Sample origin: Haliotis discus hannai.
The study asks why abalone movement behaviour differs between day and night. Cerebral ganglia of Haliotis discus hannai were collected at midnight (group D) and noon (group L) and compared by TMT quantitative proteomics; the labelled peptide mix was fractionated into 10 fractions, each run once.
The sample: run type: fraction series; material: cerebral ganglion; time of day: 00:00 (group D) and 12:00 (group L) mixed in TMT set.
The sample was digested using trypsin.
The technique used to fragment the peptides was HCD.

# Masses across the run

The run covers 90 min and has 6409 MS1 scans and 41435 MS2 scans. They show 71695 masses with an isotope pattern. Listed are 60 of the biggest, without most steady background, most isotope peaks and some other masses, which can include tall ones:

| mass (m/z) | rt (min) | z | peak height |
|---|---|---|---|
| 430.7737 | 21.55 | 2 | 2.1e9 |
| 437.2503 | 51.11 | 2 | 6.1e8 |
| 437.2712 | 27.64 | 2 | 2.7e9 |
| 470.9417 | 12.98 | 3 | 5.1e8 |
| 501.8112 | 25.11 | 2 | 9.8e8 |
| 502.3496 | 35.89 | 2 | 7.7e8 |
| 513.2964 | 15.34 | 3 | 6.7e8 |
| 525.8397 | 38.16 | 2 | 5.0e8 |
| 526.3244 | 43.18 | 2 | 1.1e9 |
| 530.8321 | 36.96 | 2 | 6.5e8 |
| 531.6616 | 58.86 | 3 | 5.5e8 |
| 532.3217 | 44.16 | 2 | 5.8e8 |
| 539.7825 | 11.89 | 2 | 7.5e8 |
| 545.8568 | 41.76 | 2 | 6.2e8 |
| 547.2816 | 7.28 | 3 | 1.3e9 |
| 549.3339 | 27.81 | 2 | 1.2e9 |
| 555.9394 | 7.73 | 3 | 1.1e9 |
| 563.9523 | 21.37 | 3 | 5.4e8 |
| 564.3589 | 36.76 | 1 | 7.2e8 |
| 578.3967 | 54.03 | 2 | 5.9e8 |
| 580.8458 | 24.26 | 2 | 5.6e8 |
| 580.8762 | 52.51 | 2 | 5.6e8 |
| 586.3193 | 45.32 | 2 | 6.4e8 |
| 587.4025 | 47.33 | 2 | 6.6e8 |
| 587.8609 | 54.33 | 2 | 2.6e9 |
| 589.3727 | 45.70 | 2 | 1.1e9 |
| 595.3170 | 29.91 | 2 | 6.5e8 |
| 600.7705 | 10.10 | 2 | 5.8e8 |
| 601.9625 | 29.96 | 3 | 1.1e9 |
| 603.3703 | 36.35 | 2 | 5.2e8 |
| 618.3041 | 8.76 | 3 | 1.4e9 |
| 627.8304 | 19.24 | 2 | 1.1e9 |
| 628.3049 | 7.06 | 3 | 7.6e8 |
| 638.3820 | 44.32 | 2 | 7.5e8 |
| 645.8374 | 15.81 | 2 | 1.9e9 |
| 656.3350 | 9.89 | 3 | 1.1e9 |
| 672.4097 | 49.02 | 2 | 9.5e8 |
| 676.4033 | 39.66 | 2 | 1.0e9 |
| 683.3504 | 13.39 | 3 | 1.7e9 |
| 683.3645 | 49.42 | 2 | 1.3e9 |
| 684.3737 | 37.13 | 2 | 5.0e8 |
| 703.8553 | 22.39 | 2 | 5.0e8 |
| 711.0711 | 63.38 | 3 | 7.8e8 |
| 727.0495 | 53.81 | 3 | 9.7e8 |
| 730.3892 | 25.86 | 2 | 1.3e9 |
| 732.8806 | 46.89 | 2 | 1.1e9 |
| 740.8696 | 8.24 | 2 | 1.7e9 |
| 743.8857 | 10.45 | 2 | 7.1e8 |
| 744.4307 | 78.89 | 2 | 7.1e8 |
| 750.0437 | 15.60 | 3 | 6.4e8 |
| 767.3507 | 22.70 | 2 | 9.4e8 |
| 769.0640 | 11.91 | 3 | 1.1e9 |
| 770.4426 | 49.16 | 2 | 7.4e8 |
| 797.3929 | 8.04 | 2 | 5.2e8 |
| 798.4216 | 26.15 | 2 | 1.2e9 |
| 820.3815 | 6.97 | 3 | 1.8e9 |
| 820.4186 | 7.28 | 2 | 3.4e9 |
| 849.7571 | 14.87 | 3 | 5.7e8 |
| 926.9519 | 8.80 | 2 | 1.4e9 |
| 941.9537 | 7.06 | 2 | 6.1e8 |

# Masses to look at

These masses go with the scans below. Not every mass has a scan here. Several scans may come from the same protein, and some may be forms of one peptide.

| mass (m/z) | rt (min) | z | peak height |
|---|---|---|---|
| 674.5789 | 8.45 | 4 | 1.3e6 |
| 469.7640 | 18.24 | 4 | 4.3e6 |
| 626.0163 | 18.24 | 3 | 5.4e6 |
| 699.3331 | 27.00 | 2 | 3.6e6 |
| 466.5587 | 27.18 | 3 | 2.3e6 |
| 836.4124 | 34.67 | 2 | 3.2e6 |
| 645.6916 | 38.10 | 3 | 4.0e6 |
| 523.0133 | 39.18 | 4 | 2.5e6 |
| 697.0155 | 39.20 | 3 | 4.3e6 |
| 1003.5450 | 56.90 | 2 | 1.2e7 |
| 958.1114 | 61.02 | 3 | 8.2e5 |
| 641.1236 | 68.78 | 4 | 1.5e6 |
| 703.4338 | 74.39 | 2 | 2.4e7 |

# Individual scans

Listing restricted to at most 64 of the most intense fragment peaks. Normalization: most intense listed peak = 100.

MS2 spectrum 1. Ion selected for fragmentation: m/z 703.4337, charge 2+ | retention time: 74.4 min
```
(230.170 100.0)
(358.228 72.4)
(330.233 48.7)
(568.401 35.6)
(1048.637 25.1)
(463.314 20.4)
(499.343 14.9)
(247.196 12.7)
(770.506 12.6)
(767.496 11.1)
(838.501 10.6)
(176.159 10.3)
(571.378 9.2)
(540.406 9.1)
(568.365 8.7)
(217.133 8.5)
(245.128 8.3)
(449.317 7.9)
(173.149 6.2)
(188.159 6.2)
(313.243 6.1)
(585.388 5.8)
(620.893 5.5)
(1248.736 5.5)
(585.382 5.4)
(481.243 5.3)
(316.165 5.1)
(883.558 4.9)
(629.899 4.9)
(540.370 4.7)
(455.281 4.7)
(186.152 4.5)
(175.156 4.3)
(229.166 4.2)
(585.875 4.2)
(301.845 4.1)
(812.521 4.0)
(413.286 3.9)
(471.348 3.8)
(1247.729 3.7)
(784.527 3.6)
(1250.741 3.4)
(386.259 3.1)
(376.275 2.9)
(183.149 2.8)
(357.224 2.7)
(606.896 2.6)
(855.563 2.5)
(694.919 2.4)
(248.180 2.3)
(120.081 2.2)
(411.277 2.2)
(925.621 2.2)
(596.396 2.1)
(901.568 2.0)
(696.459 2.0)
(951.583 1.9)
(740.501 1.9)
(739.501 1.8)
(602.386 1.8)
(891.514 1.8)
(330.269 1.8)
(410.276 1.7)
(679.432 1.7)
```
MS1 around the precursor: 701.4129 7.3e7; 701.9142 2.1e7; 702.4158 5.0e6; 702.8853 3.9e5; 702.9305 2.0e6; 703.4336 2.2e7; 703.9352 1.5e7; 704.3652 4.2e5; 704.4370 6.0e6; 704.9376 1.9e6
Peaks accounted for: y4 at 481.243, y5 +K[+229.1629] at 838.501, y6 +L at 951.583, y7 +P at 1048.637, b1 +[+229.1629]-Q at 358.228, b2 +P at 455.281, b3 +L at 568.365, b4 +K[+229.1629] at 925.621, b4++ at 463.314, b7++ +PFA at 620.893, a1 at 330.233, a3 at 540.370, precursor-NH3++ at 694.919, int(PFA) at 316.165, int(PLK[+229.1629]) at 568.401, int(K[+229.1629]PF) at 602.386, int(PLK[+229.1629]PF) at 812.521, int(PLK[+229.1629]PFA) at 883.558, Imm-F at 120.081, tag ion at 230.170
Proposed sequence: [+229.1629]-QPLK[+229.1629]PFAF - very strong
Source protein: Hemocyanin type 2 (A0A7R6MNQ8, Haliotis discus)

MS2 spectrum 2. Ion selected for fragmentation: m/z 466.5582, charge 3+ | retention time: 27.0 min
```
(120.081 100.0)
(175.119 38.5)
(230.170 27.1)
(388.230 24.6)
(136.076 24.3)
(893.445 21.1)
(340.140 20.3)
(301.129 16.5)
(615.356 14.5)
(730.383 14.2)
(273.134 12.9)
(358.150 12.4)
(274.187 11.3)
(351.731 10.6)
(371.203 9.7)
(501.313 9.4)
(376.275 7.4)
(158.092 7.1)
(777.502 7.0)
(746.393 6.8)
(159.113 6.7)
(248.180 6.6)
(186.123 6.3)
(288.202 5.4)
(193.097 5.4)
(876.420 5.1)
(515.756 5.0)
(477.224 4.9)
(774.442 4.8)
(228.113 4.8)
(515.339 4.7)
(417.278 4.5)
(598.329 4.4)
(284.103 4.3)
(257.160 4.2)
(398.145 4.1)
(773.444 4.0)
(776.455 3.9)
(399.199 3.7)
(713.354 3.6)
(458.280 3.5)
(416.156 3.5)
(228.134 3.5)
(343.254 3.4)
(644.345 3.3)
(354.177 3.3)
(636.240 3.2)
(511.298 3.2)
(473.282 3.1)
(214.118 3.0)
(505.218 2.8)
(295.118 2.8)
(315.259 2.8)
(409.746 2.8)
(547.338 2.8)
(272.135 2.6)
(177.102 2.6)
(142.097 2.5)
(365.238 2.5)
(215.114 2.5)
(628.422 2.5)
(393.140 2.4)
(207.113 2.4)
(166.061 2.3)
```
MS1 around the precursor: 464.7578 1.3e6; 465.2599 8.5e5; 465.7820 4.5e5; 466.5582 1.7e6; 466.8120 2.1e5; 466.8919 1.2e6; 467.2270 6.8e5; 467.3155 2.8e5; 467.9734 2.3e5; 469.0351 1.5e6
Peaks accounted for: y1 +R at 175.119, y2 +V at 274.187, y3 +N at 388.230, y4 +L at 501.313, y5 +N at 615.356, y6 +D at 730.383, y7 +Y at 893.445, y8++ +H at 515.756, b4 at 505.218, y1-NH3 at 158.092, y2-NH3 at 257.160, y3-NH3 at 371.203, y5-NH3 at 598.329, y6-NH3 at 713.354, y7-NH3 at 876.420, a2 at 177.102, a4 at 477.224, int(NV-CO) at 186.123, int(NV) at 214.118, int(NL) at 228.134, int(YH-CO) at 273.134, int(YH) at 301.129, int(GYH) at 358.150, int(YDN) at 393.140, int(HYD) at 416.156, Imm-F at 120.081, Imm-Y at 136.076
Proposed sequence: FGYHYDNLNVR - very strong
Source protein: Hemocyanin type 2 (A0A7R6MNQ8, Haliotis discus)

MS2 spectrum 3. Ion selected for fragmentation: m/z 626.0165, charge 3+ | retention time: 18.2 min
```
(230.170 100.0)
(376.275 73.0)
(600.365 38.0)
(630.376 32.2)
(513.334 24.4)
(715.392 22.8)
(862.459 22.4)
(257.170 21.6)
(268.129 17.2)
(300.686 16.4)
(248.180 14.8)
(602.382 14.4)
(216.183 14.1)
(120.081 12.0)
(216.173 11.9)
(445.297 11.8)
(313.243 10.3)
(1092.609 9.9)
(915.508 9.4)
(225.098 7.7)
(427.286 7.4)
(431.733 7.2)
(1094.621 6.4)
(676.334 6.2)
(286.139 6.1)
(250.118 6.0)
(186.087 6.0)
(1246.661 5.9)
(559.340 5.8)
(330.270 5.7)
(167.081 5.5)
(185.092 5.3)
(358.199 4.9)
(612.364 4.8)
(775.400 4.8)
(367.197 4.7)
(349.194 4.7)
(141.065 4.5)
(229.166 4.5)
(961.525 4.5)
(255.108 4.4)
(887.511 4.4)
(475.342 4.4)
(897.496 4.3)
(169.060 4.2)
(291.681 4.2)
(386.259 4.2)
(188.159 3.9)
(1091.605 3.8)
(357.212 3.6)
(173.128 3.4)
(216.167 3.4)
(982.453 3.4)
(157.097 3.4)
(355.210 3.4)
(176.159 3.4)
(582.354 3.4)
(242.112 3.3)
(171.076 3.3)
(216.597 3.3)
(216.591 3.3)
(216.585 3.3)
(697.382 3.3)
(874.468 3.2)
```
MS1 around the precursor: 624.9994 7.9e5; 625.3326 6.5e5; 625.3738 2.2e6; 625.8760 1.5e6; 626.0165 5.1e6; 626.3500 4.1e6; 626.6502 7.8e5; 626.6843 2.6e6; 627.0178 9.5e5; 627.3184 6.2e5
Peaks accounted for: y1 +K[+229.1629] at 376.275, y2 +H at 513.334, y2++ at 257.170, y3 +S at 600.365, y3++ at 300.686, y4 +D at 715.392, y4++ at 358.199, y5 +F at 862.459, y5++ at 431.733, y6 +V at 961.525, y9 +PST at 1246.661, b2 +AN at 186.087, b4 +SK[+229.1629] at 630.376, b7 +PST at 915.508, y3-H2O at 582.354, y3-H2O++ at 291.681, y4-H2O at 697.382, y4-H2O++ at 349.194, b2-NH3 at 169.060, b3-H2O at 255.108, b4-H2O at 612.364, b5-H2O++ at 355.210, b7-H2O at 897.496, a4 at 602.382, a7 at 887.511, int(PS-CO) at 157.097, int(PS-H2O) at 167.081, int(PS) at 185.092, int(SH) at 225.098, int(PST-H2O) at 268.129, int(PST) at 286.139, int(SK[+229.1629]-H2O) at 427.286, int(SK[+229.1629]) at 445.297, int(NSK[+229.1629]) at 559.340, Imm-F at 120.081, tag ion at 230.170
Proposed sequence: ANSK[+229.1629]PSTVFDSHK[+229.1629] - very strong
Source protein: Hemocyanin type 2 (A0A7R6MNQ8, Haliotis discus)

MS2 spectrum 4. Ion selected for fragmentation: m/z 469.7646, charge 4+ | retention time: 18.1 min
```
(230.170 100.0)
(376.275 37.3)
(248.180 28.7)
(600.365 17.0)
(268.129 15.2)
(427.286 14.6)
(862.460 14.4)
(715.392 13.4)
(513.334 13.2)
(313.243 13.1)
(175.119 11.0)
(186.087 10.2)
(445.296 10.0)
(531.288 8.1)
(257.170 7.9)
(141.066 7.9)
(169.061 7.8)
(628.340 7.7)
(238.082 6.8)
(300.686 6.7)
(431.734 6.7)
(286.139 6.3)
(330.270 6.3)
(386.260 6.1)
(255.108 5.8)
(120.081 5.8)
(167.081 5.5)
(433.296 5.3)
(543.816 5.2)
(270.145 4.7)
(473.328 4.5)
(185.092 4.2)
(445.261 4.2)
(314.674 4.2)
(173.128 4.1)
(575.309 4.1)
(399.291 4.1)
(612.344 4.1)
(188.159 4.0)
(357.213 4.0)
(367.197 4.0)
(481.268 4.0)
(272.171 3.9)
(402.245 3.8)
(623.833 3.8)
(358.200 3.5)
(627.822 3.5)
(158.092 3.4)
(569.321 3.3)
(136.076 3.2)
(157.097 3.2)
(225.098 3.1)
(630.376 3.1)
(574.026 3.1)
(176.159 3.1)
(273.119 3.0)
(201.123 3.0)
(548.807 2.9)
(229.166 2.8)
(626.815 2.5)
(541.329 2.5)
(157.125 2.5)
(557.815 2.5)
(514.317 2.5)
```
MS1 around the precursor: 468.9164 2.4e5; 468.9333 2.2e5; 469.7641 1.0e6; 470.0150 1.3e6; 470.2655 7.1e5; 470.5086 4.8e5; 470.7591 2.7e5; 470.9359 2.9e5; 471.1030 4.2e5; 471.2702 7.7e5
The same neutral mass as scan 3, at another charge and at about the same time. Shared peaks include that scan's y2, y2++, y3, y3++, y4, y4++, y5 and y5++.
Peaks accounted for: y1 +K[+229.1629] at 376.275, y2 +H at 513.334, y2++ at 257.170, y3 +S at 600.365, y3++ at 300.686, y4 +D at 715.392, y4++ at 358.200, y5 +F at 862.460, y5++ at 431.734, y6++ +V at 481.268, y8++ +ST at 575.309, y9++ +P at 623.833, b2 +AN at 186.087, b3 +S at 273.119, b4 +K[+229.1629] at 630.376, b2-NH3 at 169.061, b3-H2O at 255.108, a2 at 158.092, int(PST-H2O) at 268.129, int(PST) at 286.139, Imm-F at 120.081, tag ion at 230.170
Proposed sequence: ANSK[+229.1629]PSTVFDSHK[+229.1629] - very strong
Source protein: Hemocyanin type 2 (A0A7R6MNQ8, Haliotis discus)

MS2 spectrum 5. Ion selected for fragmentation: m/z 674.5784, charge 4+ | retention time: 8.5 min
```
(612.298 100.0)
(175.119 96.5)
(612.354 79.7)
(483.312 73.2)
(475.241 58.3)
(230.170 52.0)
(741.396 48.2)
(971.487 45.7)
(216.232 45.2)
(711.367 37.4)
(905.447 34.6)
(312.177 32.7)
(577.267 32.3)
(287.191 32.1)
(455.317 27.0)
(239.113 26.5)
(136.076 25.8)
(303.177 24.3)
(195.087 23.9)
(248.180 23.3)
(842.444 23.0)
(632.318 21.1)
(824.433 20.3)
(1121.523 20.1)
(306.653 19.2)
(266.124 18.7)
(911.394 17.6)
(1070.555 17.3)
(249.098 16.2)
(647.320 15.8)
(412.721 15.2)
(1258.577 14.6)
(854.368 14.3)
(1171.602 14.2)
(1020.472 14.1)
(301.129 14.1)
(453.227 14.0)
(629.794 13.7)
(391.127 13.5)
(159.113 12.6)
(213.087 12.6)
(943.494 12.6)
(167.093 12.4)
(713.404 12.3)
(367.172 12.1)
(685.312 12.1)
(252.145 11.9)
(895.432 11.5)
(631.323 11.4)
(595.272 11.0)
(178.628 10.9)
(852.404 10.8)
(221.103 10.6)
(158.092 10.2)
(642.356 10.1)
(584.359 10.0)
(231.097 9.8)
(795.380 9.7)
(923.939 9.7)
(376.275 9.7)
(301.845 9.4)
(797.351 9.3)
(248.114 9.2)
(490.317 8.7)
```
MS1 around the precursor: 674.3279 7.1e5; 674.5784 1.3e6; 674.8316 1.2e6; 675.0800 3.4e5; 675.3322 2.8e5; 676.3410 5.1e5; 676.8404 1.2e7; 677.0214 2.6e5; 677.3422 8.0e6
Peaks accounted for: y1 +R at 175.119, y2 +H at 312.177, y3 +Y at 475.241, y4 +H at 612.298, y4++ at 306.653, y5 +V at 711.367, y7 +GH at 905.447, y7++ at 453.227, y8 +D at 1020.472, y9 +T at 1121.523, y10 +H at 1258.577, y10++ at 629.794, b1 +[+229.1629]-G at 287.191, b3 +PV at 483.312, b4 +E at 612.354, b5 +E at 741.396, b6 +T at 842.444, b7 +E at 971.487, b8 +V at 1070.555, b9 +T at 1171.602, b14++ at 895.432, b15++ +G at 923.939, y1-NH3 at 158.092, y4-NH3 at 595.272, y11-NH3++ at 685.312, b6-H2O at 824.433, a3 at 455.317, a4 at 584.359, a5 at 713.404, a7 at 943.494, int(GH-CO) at 167.093, int(GH) at 195.087, int(ET-H2O) at 213.087, int(TH-H2O) at 221.103, int(ET) at 231.097, int(TH) at 239.113, int(HQ) at 266.124, int(HY) at 301.129, int(THQ) at 367.172, Imm-Y at 136.076, tag ion at 230.170
Proposed sequence: [+229.1629]-GPVEETEVTHQHTDGHVHYHR via the M+1 peak - very strong
Source protein: Hemocyanin type 2 (A0A7R6MNQ8, Haliotis discus)

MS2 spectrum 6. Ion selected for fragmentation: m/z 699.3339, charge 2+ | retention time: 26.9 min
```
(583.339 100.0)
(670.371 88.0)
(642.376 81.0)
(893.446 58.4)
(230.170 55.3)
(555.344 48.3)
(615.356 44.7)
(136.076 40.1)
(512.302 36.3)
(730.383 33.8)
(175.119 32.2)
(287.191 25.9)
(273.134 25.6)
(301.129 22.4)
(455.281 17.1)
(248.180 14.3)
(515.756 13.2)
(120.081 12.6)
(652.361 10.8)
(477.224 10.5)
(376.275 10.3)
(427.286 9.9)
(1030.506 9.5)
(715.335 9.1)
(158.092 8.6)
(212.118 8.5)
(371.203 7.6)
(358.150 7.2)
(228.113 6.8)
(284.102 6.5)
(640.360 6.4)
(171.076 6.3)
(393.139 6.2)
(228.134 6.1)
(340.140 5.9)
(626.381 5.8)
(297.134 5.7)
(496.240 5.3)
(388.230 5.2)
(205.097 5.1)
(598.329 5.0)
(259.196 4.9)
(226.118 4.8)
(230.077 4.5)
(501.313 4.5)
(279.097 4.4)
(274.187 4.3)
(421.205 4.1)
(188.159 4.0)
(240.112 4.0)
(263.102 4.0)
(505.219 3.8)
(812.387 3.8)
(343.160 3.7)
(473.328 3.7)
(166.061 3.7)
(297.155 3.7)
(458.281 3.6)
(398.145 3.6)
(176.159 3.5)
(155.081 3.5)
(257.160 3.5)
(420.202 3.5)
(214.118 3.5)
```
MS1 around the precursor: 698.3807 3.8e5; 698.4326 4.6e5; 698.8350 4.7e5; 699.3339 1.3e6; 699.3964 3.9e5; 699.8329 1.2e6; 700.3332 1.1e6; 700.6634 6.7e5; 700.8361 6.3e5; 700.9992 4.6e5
The same neutral mass as scan 2, at another charge and at about the same time. Recurring here: that scan's y1, y2, y3, y4, y5, y6, y7 and y8++.
Peaks accounted for: y1 +R at 175.119, y2 +V at 274.187, y3 +N at 388.230, y4 +L at 501.313, y5 +N at 615.356, y6 +D at 730.383, y7 +Y at 893.446, y8 +H at 1030.506, y8++ at 515.756, b2 +FG at 205.097, b4 +YH at 505.219, y1-NH3 at 158.092, y2-NH3 at 257.160, y3-NH3 at 371.203, y5-NH3 at 598.329, a4 at 477.224, int(DNL) at 343.160, int(GYH) at 358.150, int(YDN) at 393.139, Imm-F at 120.081, Imm-Y at 136.076
Proposed sequence: FGYHYDNLNVR - very strong
Source protein: Hemocyanin type 2 (A0A7R6MNQ8, Haliotis discus)

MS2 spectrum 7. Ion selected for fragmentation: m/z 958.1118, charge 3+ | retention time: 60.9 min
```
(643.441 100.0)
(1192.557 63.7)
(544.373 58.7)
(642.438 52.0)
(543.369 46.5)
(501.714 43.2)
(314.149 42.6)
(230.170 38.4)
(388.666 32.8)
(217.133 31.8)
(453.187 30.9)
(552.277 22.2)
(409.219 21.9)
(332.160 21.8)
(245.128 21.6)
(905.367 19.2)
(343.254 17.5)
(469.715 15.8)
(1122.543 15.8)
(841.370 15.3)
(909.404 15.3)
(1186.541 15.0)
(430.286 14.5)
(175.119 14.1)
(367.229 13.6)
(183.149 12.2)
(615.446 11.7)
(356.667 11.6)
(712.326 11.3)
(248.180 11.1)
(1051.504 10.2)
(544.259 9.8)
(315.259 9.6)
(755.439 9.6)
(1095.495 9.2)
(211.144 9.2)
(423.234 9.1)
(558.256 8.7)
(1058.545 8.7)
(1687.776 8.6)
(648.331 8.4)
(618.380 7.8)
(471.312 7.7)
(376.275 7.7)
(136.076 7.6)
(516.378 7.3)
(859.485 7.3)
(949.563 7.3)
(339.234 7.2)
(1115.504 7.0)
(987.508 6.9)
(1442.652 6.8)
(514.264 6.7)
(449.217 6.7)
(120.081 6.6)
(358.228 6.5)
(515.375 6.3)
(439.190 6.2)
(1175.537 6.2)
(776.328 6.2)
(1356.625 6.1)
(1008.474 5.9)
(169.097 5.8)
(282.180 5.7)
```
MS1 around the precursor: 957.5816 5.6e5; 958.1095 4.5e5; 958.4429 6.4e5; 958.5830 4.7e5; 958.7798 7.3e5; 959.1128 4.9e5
Peaks accounted for: y1 +R at 175.119, y3 +FT at 423.234, y4 +E at 552.277, y7 +NQD at 909.404, y8 +V at 1008.474, y9 +S at 1095.495, y10 +P at 1192.557, y12 +SY at 1442.652, b1 +[+229.1629]-H at 367.229, b2 +M[+15.9949] at 514.264, b4 +M[+15.9949]D at 776.328, b4++ at 388.666, b5 +E at 905.367, b5++ at 453.187, b6++ +P at 501.714, b7 +L at 1115.504, b7++ at 558.256, b8 +A at 1186.541, y10-NH3 at 1175.537, b4-CH4SO at 712.326, b5-CH4SO at 841.370, b7-CH4SO at 1051.504, b8-CH4SO at 1122.543, a1 at 339.234, int(PLA) at 282.180, int(PFS-H2O) at 314.149, int(PFS) at 332.160, Imm-F at 120.081, Imm-Y at 136.076, tag ion at 230.170
Proposed sequence: [+229.1629]-HM[+15.9949]M[+15.9949]DEPLAPFSYPSVNQDEFTR - very strong
Source protein: Hemocyanin type 2 (A0A7R6MNQ8, Haliotis discus)

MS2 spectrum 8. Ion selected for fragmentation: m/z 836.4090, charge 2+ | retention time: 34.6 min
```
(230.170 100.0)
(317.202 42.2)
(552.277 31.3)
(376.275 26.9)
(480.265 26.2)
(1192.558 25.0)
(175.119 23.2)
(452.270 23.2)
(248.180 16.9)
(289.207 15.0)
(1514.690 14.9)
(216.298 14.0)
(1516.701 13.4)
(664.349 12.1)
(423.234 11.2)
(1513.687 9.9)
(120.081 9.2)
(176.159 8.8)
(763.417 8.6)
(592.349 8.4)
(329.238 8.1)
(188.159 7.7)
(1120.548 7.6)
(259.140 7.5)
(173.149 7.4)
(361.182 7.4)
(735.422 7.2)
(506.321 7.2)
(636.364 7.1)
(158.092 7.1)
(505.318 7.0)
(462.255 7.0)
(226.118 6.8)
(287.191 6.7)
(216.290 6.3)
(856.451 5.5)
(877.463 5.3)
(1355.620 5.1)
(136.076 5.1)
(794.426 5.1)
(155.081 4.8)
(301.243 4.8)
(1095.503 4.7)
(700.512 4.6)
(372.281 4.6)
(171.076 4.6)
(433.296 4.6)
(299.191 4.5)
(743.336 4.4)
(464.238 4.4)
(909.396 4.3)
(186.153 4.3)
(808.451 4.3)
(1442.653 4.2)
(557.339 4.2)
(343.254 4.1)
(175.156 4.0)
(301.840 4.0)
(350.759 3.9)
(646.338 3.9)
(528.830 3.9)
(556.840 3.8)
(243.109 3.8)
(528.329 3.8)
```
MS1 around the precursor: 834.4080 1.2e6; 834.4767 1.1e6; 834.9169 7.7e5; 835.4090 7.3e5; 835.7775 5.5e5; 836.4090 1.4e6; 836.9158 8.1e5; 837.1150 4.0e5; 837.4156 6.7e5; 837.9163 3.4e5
Compared with scan 7, the neutral mass is about 1200.51 Da lighter. Shared peaks include that scan's y1, y3, y4, y7, y9 and y10.
Peaks accounted for: y1 +R at 175.119, y3 +FT at 423.234, y4 +E at 552.277, y7 +NQD at 909.396, y9 +SV at 1095.503, y10 +P at 1192.558, y11 +Y at 1355.620, b1 +[+229.1629]-S at 317.202, b2 +Y at 480.265, b4 +PS at 664.349, b5 +V at 763.417, b6 +N at 877.463, b8 +QD at 1120.548, y1-NH3 at 158.092, y2-NH3 at 259.140, b2-H2O at 462.255, b4-H2O at 646.338, a1 at 289.207, a2 at 452.270, a5 at 735.422, int(NQ) at 243.109, Imm-F at 120.081, Imm-Y at 136.076, tag ion at 230.170
Proposed sequence: [+229.1629]-SYPSVNQDEFTR - very strong
Source protein: Hemocyanin type 2 (A0A7R6MNQ8, Haliotis discus)

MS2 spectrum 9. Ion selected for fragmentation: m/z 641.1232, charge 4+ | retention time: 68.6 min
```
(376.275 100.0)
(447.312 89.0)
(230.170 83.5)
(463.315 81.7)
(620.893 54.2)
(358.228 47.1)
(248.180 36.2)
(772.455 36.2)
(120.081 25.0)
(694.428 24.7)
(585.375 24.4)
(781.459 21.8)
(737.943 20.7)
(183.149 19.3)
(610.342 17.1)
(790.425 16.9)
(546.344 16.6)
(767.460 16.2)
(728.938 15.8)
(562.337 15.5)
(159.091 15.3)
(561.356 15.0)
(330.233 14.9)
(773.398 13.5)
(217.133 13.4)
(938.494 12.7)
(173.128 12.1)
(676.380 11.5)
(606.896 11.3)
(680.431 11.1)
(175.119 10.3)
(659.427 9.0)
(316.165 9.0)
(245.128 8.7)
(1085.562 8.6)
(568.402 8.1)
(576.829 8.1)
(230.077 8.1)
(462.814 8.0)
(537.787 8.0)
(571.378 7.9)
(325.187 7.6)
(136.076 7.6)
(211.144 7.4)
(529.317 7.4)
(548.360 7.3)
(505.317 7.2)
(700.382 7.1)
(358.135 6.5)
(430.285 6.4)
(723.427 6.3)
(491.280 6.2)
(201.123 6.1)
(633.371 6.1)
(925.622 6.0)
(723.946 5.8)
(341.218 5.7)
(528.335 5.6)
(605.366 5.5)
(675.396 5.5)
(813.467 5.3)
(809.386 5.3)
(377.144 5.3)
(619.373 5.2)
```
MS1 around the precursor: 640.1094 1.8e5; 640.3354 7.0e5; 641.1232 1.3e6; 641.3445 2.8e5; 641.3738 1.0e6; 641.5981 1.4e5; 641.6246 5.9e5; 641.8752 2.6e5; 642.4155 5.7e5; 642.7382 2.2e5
Against scan 1, the neutral mass is about 1155.61 Da heavier. Shared peaks include that scan's b1, b4, b4++ and b7++.
Peaks accounted for: y1 +K[+229.1629] at 376.275, y2 +A at 447.312, y3 +N[+0.9840] at 562.337, y4 +N at 676.380, y5 +N at 790.425, b1 +[+229.1629]-Q at 358.228, b4 +PLK[+229.1629] at 925.622, b4++ at 463.315, b6++ +PF at 585.375, b7++ +A at 620.893, b8++ +F at 694.428, b9++ +S at 737.943, b10++ +S at 781.459, y2-NH3 at 430.285, y5-NH3 at 773.398, b9-H2O++ at 728.938, b10-H2O++ at 772.455, a1 at 330.233, int(PL-CO) at 183.149, int(PL) at 211.144, int(PF-CO) at 217.133, int(NN[+0.9840]) at 230.077, int(PF) at 245.128, int(PFA) at 316.165, int(PLN) at 325.187, int(PLK[+229.1629]) at 568.402, Imm-F at 120.081, tag ion at 230.170
Proposed sequence: [+229.1629]-QPLK[+229.1629]PFAFSSPLNNN[+0.9840]AK[+229.1629] - moderate; else [+229.1629]-QPLK[+229.1629]PFAFSSPLNN[+0.9840]NAK[+229.1629] - very weak; else [+229.1629]-QPLK[+229.1629]PFAFSSPLN[+0.9840]NNAK[+229.1629] - very weak
Source protein: Hemocyanin type 2 (A0A7R6MNQ8, Haliotis discus)

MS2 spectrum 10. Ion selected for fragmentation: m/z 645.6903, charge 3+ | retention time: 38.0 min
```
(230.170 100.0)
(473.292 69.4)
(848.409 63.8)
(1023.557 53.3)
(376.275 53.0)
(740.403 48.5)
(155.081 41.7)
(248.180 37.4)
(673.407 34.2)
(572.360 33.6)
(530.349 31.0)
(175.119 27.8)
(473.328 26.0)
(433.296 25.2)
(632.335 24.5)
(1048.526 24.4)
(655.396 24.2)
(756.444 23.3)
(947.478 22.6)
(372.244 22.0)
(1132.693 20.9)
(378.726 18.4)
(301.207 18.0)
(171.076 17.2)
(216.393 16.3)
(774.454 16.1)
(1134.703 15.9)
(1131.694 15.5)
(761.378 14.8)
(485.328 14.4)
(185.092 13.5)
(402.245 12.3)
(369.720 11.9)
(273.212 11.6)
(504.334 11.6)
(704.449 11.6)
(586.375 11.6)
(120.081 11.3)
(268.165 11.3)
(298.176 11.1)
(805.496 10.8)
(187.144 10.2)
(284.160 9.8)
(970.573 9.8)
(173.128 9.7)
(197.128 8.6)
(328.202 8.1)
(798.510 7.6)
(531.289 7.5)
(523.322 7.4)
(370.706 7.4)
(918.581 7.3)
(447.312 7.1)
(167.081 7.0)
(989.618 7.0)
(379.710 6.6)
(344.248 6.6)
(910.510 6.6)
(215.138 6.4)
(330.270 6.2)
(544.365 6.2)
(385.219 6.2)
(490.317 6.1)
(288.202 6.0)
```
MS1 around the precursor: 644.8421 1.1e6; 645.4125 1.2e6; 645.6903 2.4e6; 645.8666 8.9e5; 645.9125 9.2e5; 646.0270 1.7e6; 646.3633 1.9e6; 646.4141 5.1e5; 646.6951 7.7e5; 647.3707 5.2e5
Peaks accounted for: y1 +R at 175.119, y2 +L at 288.202, y3 +N at 402.245, y4 +E at 531.289, y5 +T at 632.335, y6 +E at 761.378, y7 +S at 848.409, y8 +V at 947.478, y9 +T at 1048.526, b2 +K[+229.1629]D at 473.292, b3 +V at 572.360, b4 +T at 673.407, b5 +T at 774.454, y3-NH3 at 385.219, b4-H2O at 655.396, b4-H2O++ at 328.202, b5-H2O at 756.444, b5-H2O++ at 378.726, b7-H2O at 970.573, a1 at 330.270, a3 at 544.365, tag ion at 230.170
Proposed sequence: K[+229.1629]DVTTLTVSETENLR - very strong
Source protein: Hemocyanin type 2 (A0A7R6MNQ8, Haliotis discus)

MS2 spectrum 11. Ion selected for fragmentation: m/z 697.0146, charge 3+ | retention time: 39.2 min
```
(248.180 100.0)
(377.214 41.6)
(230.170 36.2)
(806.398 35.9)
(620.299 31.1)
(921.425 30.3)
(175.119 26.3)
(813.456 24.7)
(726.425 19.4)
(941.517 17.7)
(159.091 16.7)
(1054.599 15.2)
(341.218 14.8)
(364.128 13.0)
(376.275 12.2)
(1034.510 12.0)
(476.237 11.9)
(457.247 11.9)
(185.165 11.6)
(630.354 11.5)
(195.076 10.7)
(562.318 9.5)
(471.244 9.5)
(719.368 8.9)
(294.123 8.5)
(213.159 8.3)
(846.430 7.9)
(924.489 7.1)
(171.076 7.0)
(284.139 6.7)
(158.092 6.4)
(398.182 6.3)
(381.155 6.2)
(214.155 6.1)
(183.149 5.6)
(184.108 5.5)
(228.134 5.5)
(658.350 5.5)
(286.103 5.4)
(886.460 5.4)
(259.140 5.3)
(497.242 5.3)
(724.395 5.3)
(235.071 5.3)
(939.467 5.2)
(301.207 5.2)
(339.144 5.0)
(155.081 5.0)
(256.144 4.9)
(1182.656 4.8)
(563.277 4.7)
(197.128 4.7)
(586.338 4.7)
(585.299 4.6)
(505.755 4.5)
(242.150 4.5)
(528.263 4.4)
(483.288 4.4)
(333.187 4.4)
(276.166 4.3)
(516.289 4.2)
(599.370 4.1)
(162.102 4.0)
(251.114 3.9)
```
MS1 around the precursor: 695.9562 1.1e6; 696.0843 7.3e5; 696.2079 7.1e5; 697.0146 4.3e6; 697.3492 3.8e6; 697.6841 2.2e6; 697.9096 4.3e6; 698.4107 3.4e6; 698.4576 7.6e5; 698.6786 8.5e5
Peaks accounted for: y1 +R at 175.119, y2 +T at 276.166, y3 +T at 377.214, y5 +AD at 563.277, y6 +G at 620.299, y7 +V at 719.368, y8 +S at 806.398, y9 +D at 921.425, y10 +I at 1034.510, b7++ at 528.263, y1-NH3 at 158.092, y2-NH3 at 259.140, int(VGA) at 228.134, Imm-W at 159.091, tag ion at 230.170
Proposed sequence: [+229.1629]-NPWFSGHIDSVGADTTR - very strong
Source protein: Hemocyanin type 2 (A0A7R6MNQ8, Haliotis discus)

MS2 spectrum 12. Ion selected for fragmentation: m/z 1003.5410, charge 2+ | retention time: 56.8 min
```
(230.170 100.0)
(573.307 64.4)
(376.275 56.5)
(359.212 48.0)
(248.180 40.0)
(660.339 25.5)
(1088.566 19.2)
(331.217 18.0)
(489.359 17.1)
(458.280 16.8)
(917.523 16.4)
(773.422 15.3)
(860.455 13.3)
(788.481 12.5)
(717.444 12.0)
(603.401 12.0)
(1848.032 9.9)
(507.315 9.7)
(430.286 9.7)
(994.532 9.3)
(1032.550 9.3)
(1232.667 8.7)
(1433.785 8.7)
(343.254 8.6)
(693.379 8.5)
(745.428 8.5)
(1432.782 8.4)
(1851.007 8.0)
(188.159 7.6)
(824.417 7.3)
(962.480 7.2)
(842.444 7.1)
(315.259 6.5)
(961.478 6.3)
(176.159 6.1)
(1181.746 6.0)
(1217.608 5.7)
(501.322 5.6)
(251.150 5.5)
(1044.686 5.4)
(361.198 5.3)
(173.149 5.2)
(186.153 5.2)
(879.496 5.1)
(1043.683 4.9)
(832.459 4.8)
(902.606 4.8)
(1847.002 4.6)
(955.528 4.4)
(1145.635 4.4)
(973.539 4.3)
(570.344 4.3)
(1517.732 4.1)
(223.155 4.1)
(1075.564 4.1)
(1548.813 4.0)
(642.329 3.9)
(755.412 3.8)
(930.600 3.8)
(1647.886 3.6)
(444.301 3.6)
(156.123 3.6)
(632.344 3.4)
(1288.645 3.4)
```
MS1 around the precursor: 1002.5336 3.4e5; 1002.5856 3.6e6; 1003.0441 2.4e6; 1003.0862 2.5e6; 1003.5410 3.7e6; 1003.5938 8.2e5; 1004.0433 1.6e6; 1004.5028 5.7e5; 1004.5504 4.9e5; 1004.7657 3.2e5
Peaks accounted for: y1 +K[+229.1629] at 376.275, y2 +L at 489.359, y3 +N at 603.401, y4 +N at 717.444, y5 +A at 788.481, y6 +E at 917.523, y7 +D at 1032.550, y8 +L at 1145.635, y9 +S at 1232.667, y11 +SL at 1432.782, b1 +[+229.1629]-E at 359.212, b2 +V at 458.280, b3 +D at 573.307, b4 +S at 660.339, b5 +L at 773.422, b6 +S at 860.455, b7 +L at 973.539, b8 +D at 1088.566, b9 +E at 1217.608, b10 +A at 1288.645, b4-H2O at 642.329, b5-H2O at 755.412, b6-H2O at 842.444, b7-H2O at 955.528, a1 at 331.217, a2 at 430.286, a4 at 632.344, a5 at 745.428, a6 at 832.459, precursor-NH3++ at 994.532, tag ion at 230.170, y11 13C at 1433.785
Proposed sequence: [+229.1629]-EVDSLSLDEANNLK[+229.1629] via the M+1 peak - strong
Source protein: Hemocyanin type 2 (A0A7R6MNQ8, Haliotis discus)

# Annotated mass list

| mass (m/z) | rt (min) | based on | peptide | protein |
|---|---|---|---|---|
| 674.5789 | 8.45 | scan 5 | [+229.1629]-GPVEETEVTHQHTDGHVHYHR via the M+1 peak | Hemocyanin type 2 (A0A7R6MNQ8) |
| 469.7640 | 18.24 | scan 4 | ANSK[+229.1629]PSTVFDSHK[+229.1629] | Hemocyanin type 2 (A0A7R6MNQ8) |
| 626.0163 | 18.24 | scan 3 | ANSK[+229.1629]PSTVFDSHK[+229.1629] | Hemocyanin type 2 (A0A7R6MNQ8) |
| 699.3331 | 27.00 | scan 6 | FGYHYDNLNVR | Hemocyanin type 2 (A0A7R6MNQ8) |
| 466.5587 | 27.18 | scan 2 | FGYHYDNLNVR | Hemocyanin type 2 (A0A7R6MNQ8) |
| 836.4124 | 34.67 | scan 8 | [+229.1629]-SYPSVNQDEFTR | Hemocyanin type 2 (A0A7R6MNQ8) |
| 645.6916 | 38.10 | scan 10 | K[+229.1629]DVTTLTVSETENLR | Hemocyanin type 2 (A0A7R6MNQ8) |
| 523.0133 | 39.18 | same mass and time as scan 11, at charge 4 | [+229.1629]-NPWFSGHIDSVGADTTR | Hemocyanin type 2 (A0A7R6MNQ8) |
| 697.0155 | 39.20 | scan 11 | [+229.1629]-NPWFSGHIDSVGADTTR | Hemocyanin type 2 (A0A7R6MNQ8) |
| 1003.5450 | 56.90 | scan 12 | [+229.1629]-EVDSLSLDEANNLK[+229.1629] via the M+1 peak | Hemocyanin type 2 (A0A7R6MNQ8) |
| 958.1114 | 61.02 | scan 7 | [+229.1629]-HM[+15.9949]M[+15.9949]DEPLAPFSYPSVNQDEFTR | Hemocyanin type 2 (A0A7R6MNQ8) |
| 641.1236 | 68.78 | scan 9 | [+229.1629]-QPLK[+229.1629]PFAFSSPLNNN[+0.9840]AK[+229.1629] (site uncertain) | Hemocyanin type 2 (A0A7R6MNQ8) |
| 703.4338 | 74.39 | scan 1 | [+229.1629]-QPLK[+229.1629]PFAF | Hemocyanin type 2 (A0A7R6MNQ8) |

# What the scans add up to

- Scans 1, 2, 3, 4, 5, 6, 7, 8, 9, 10, 11 and 12: 10 peptides of Hemocyanin type 2 (A0A7R6MNQ8, Haliotis discus). These scans cover residues 643-659, 934-950, 2486-2500, 2874-2894, 2896-2909 and 3120-3165 of its 3426 residues.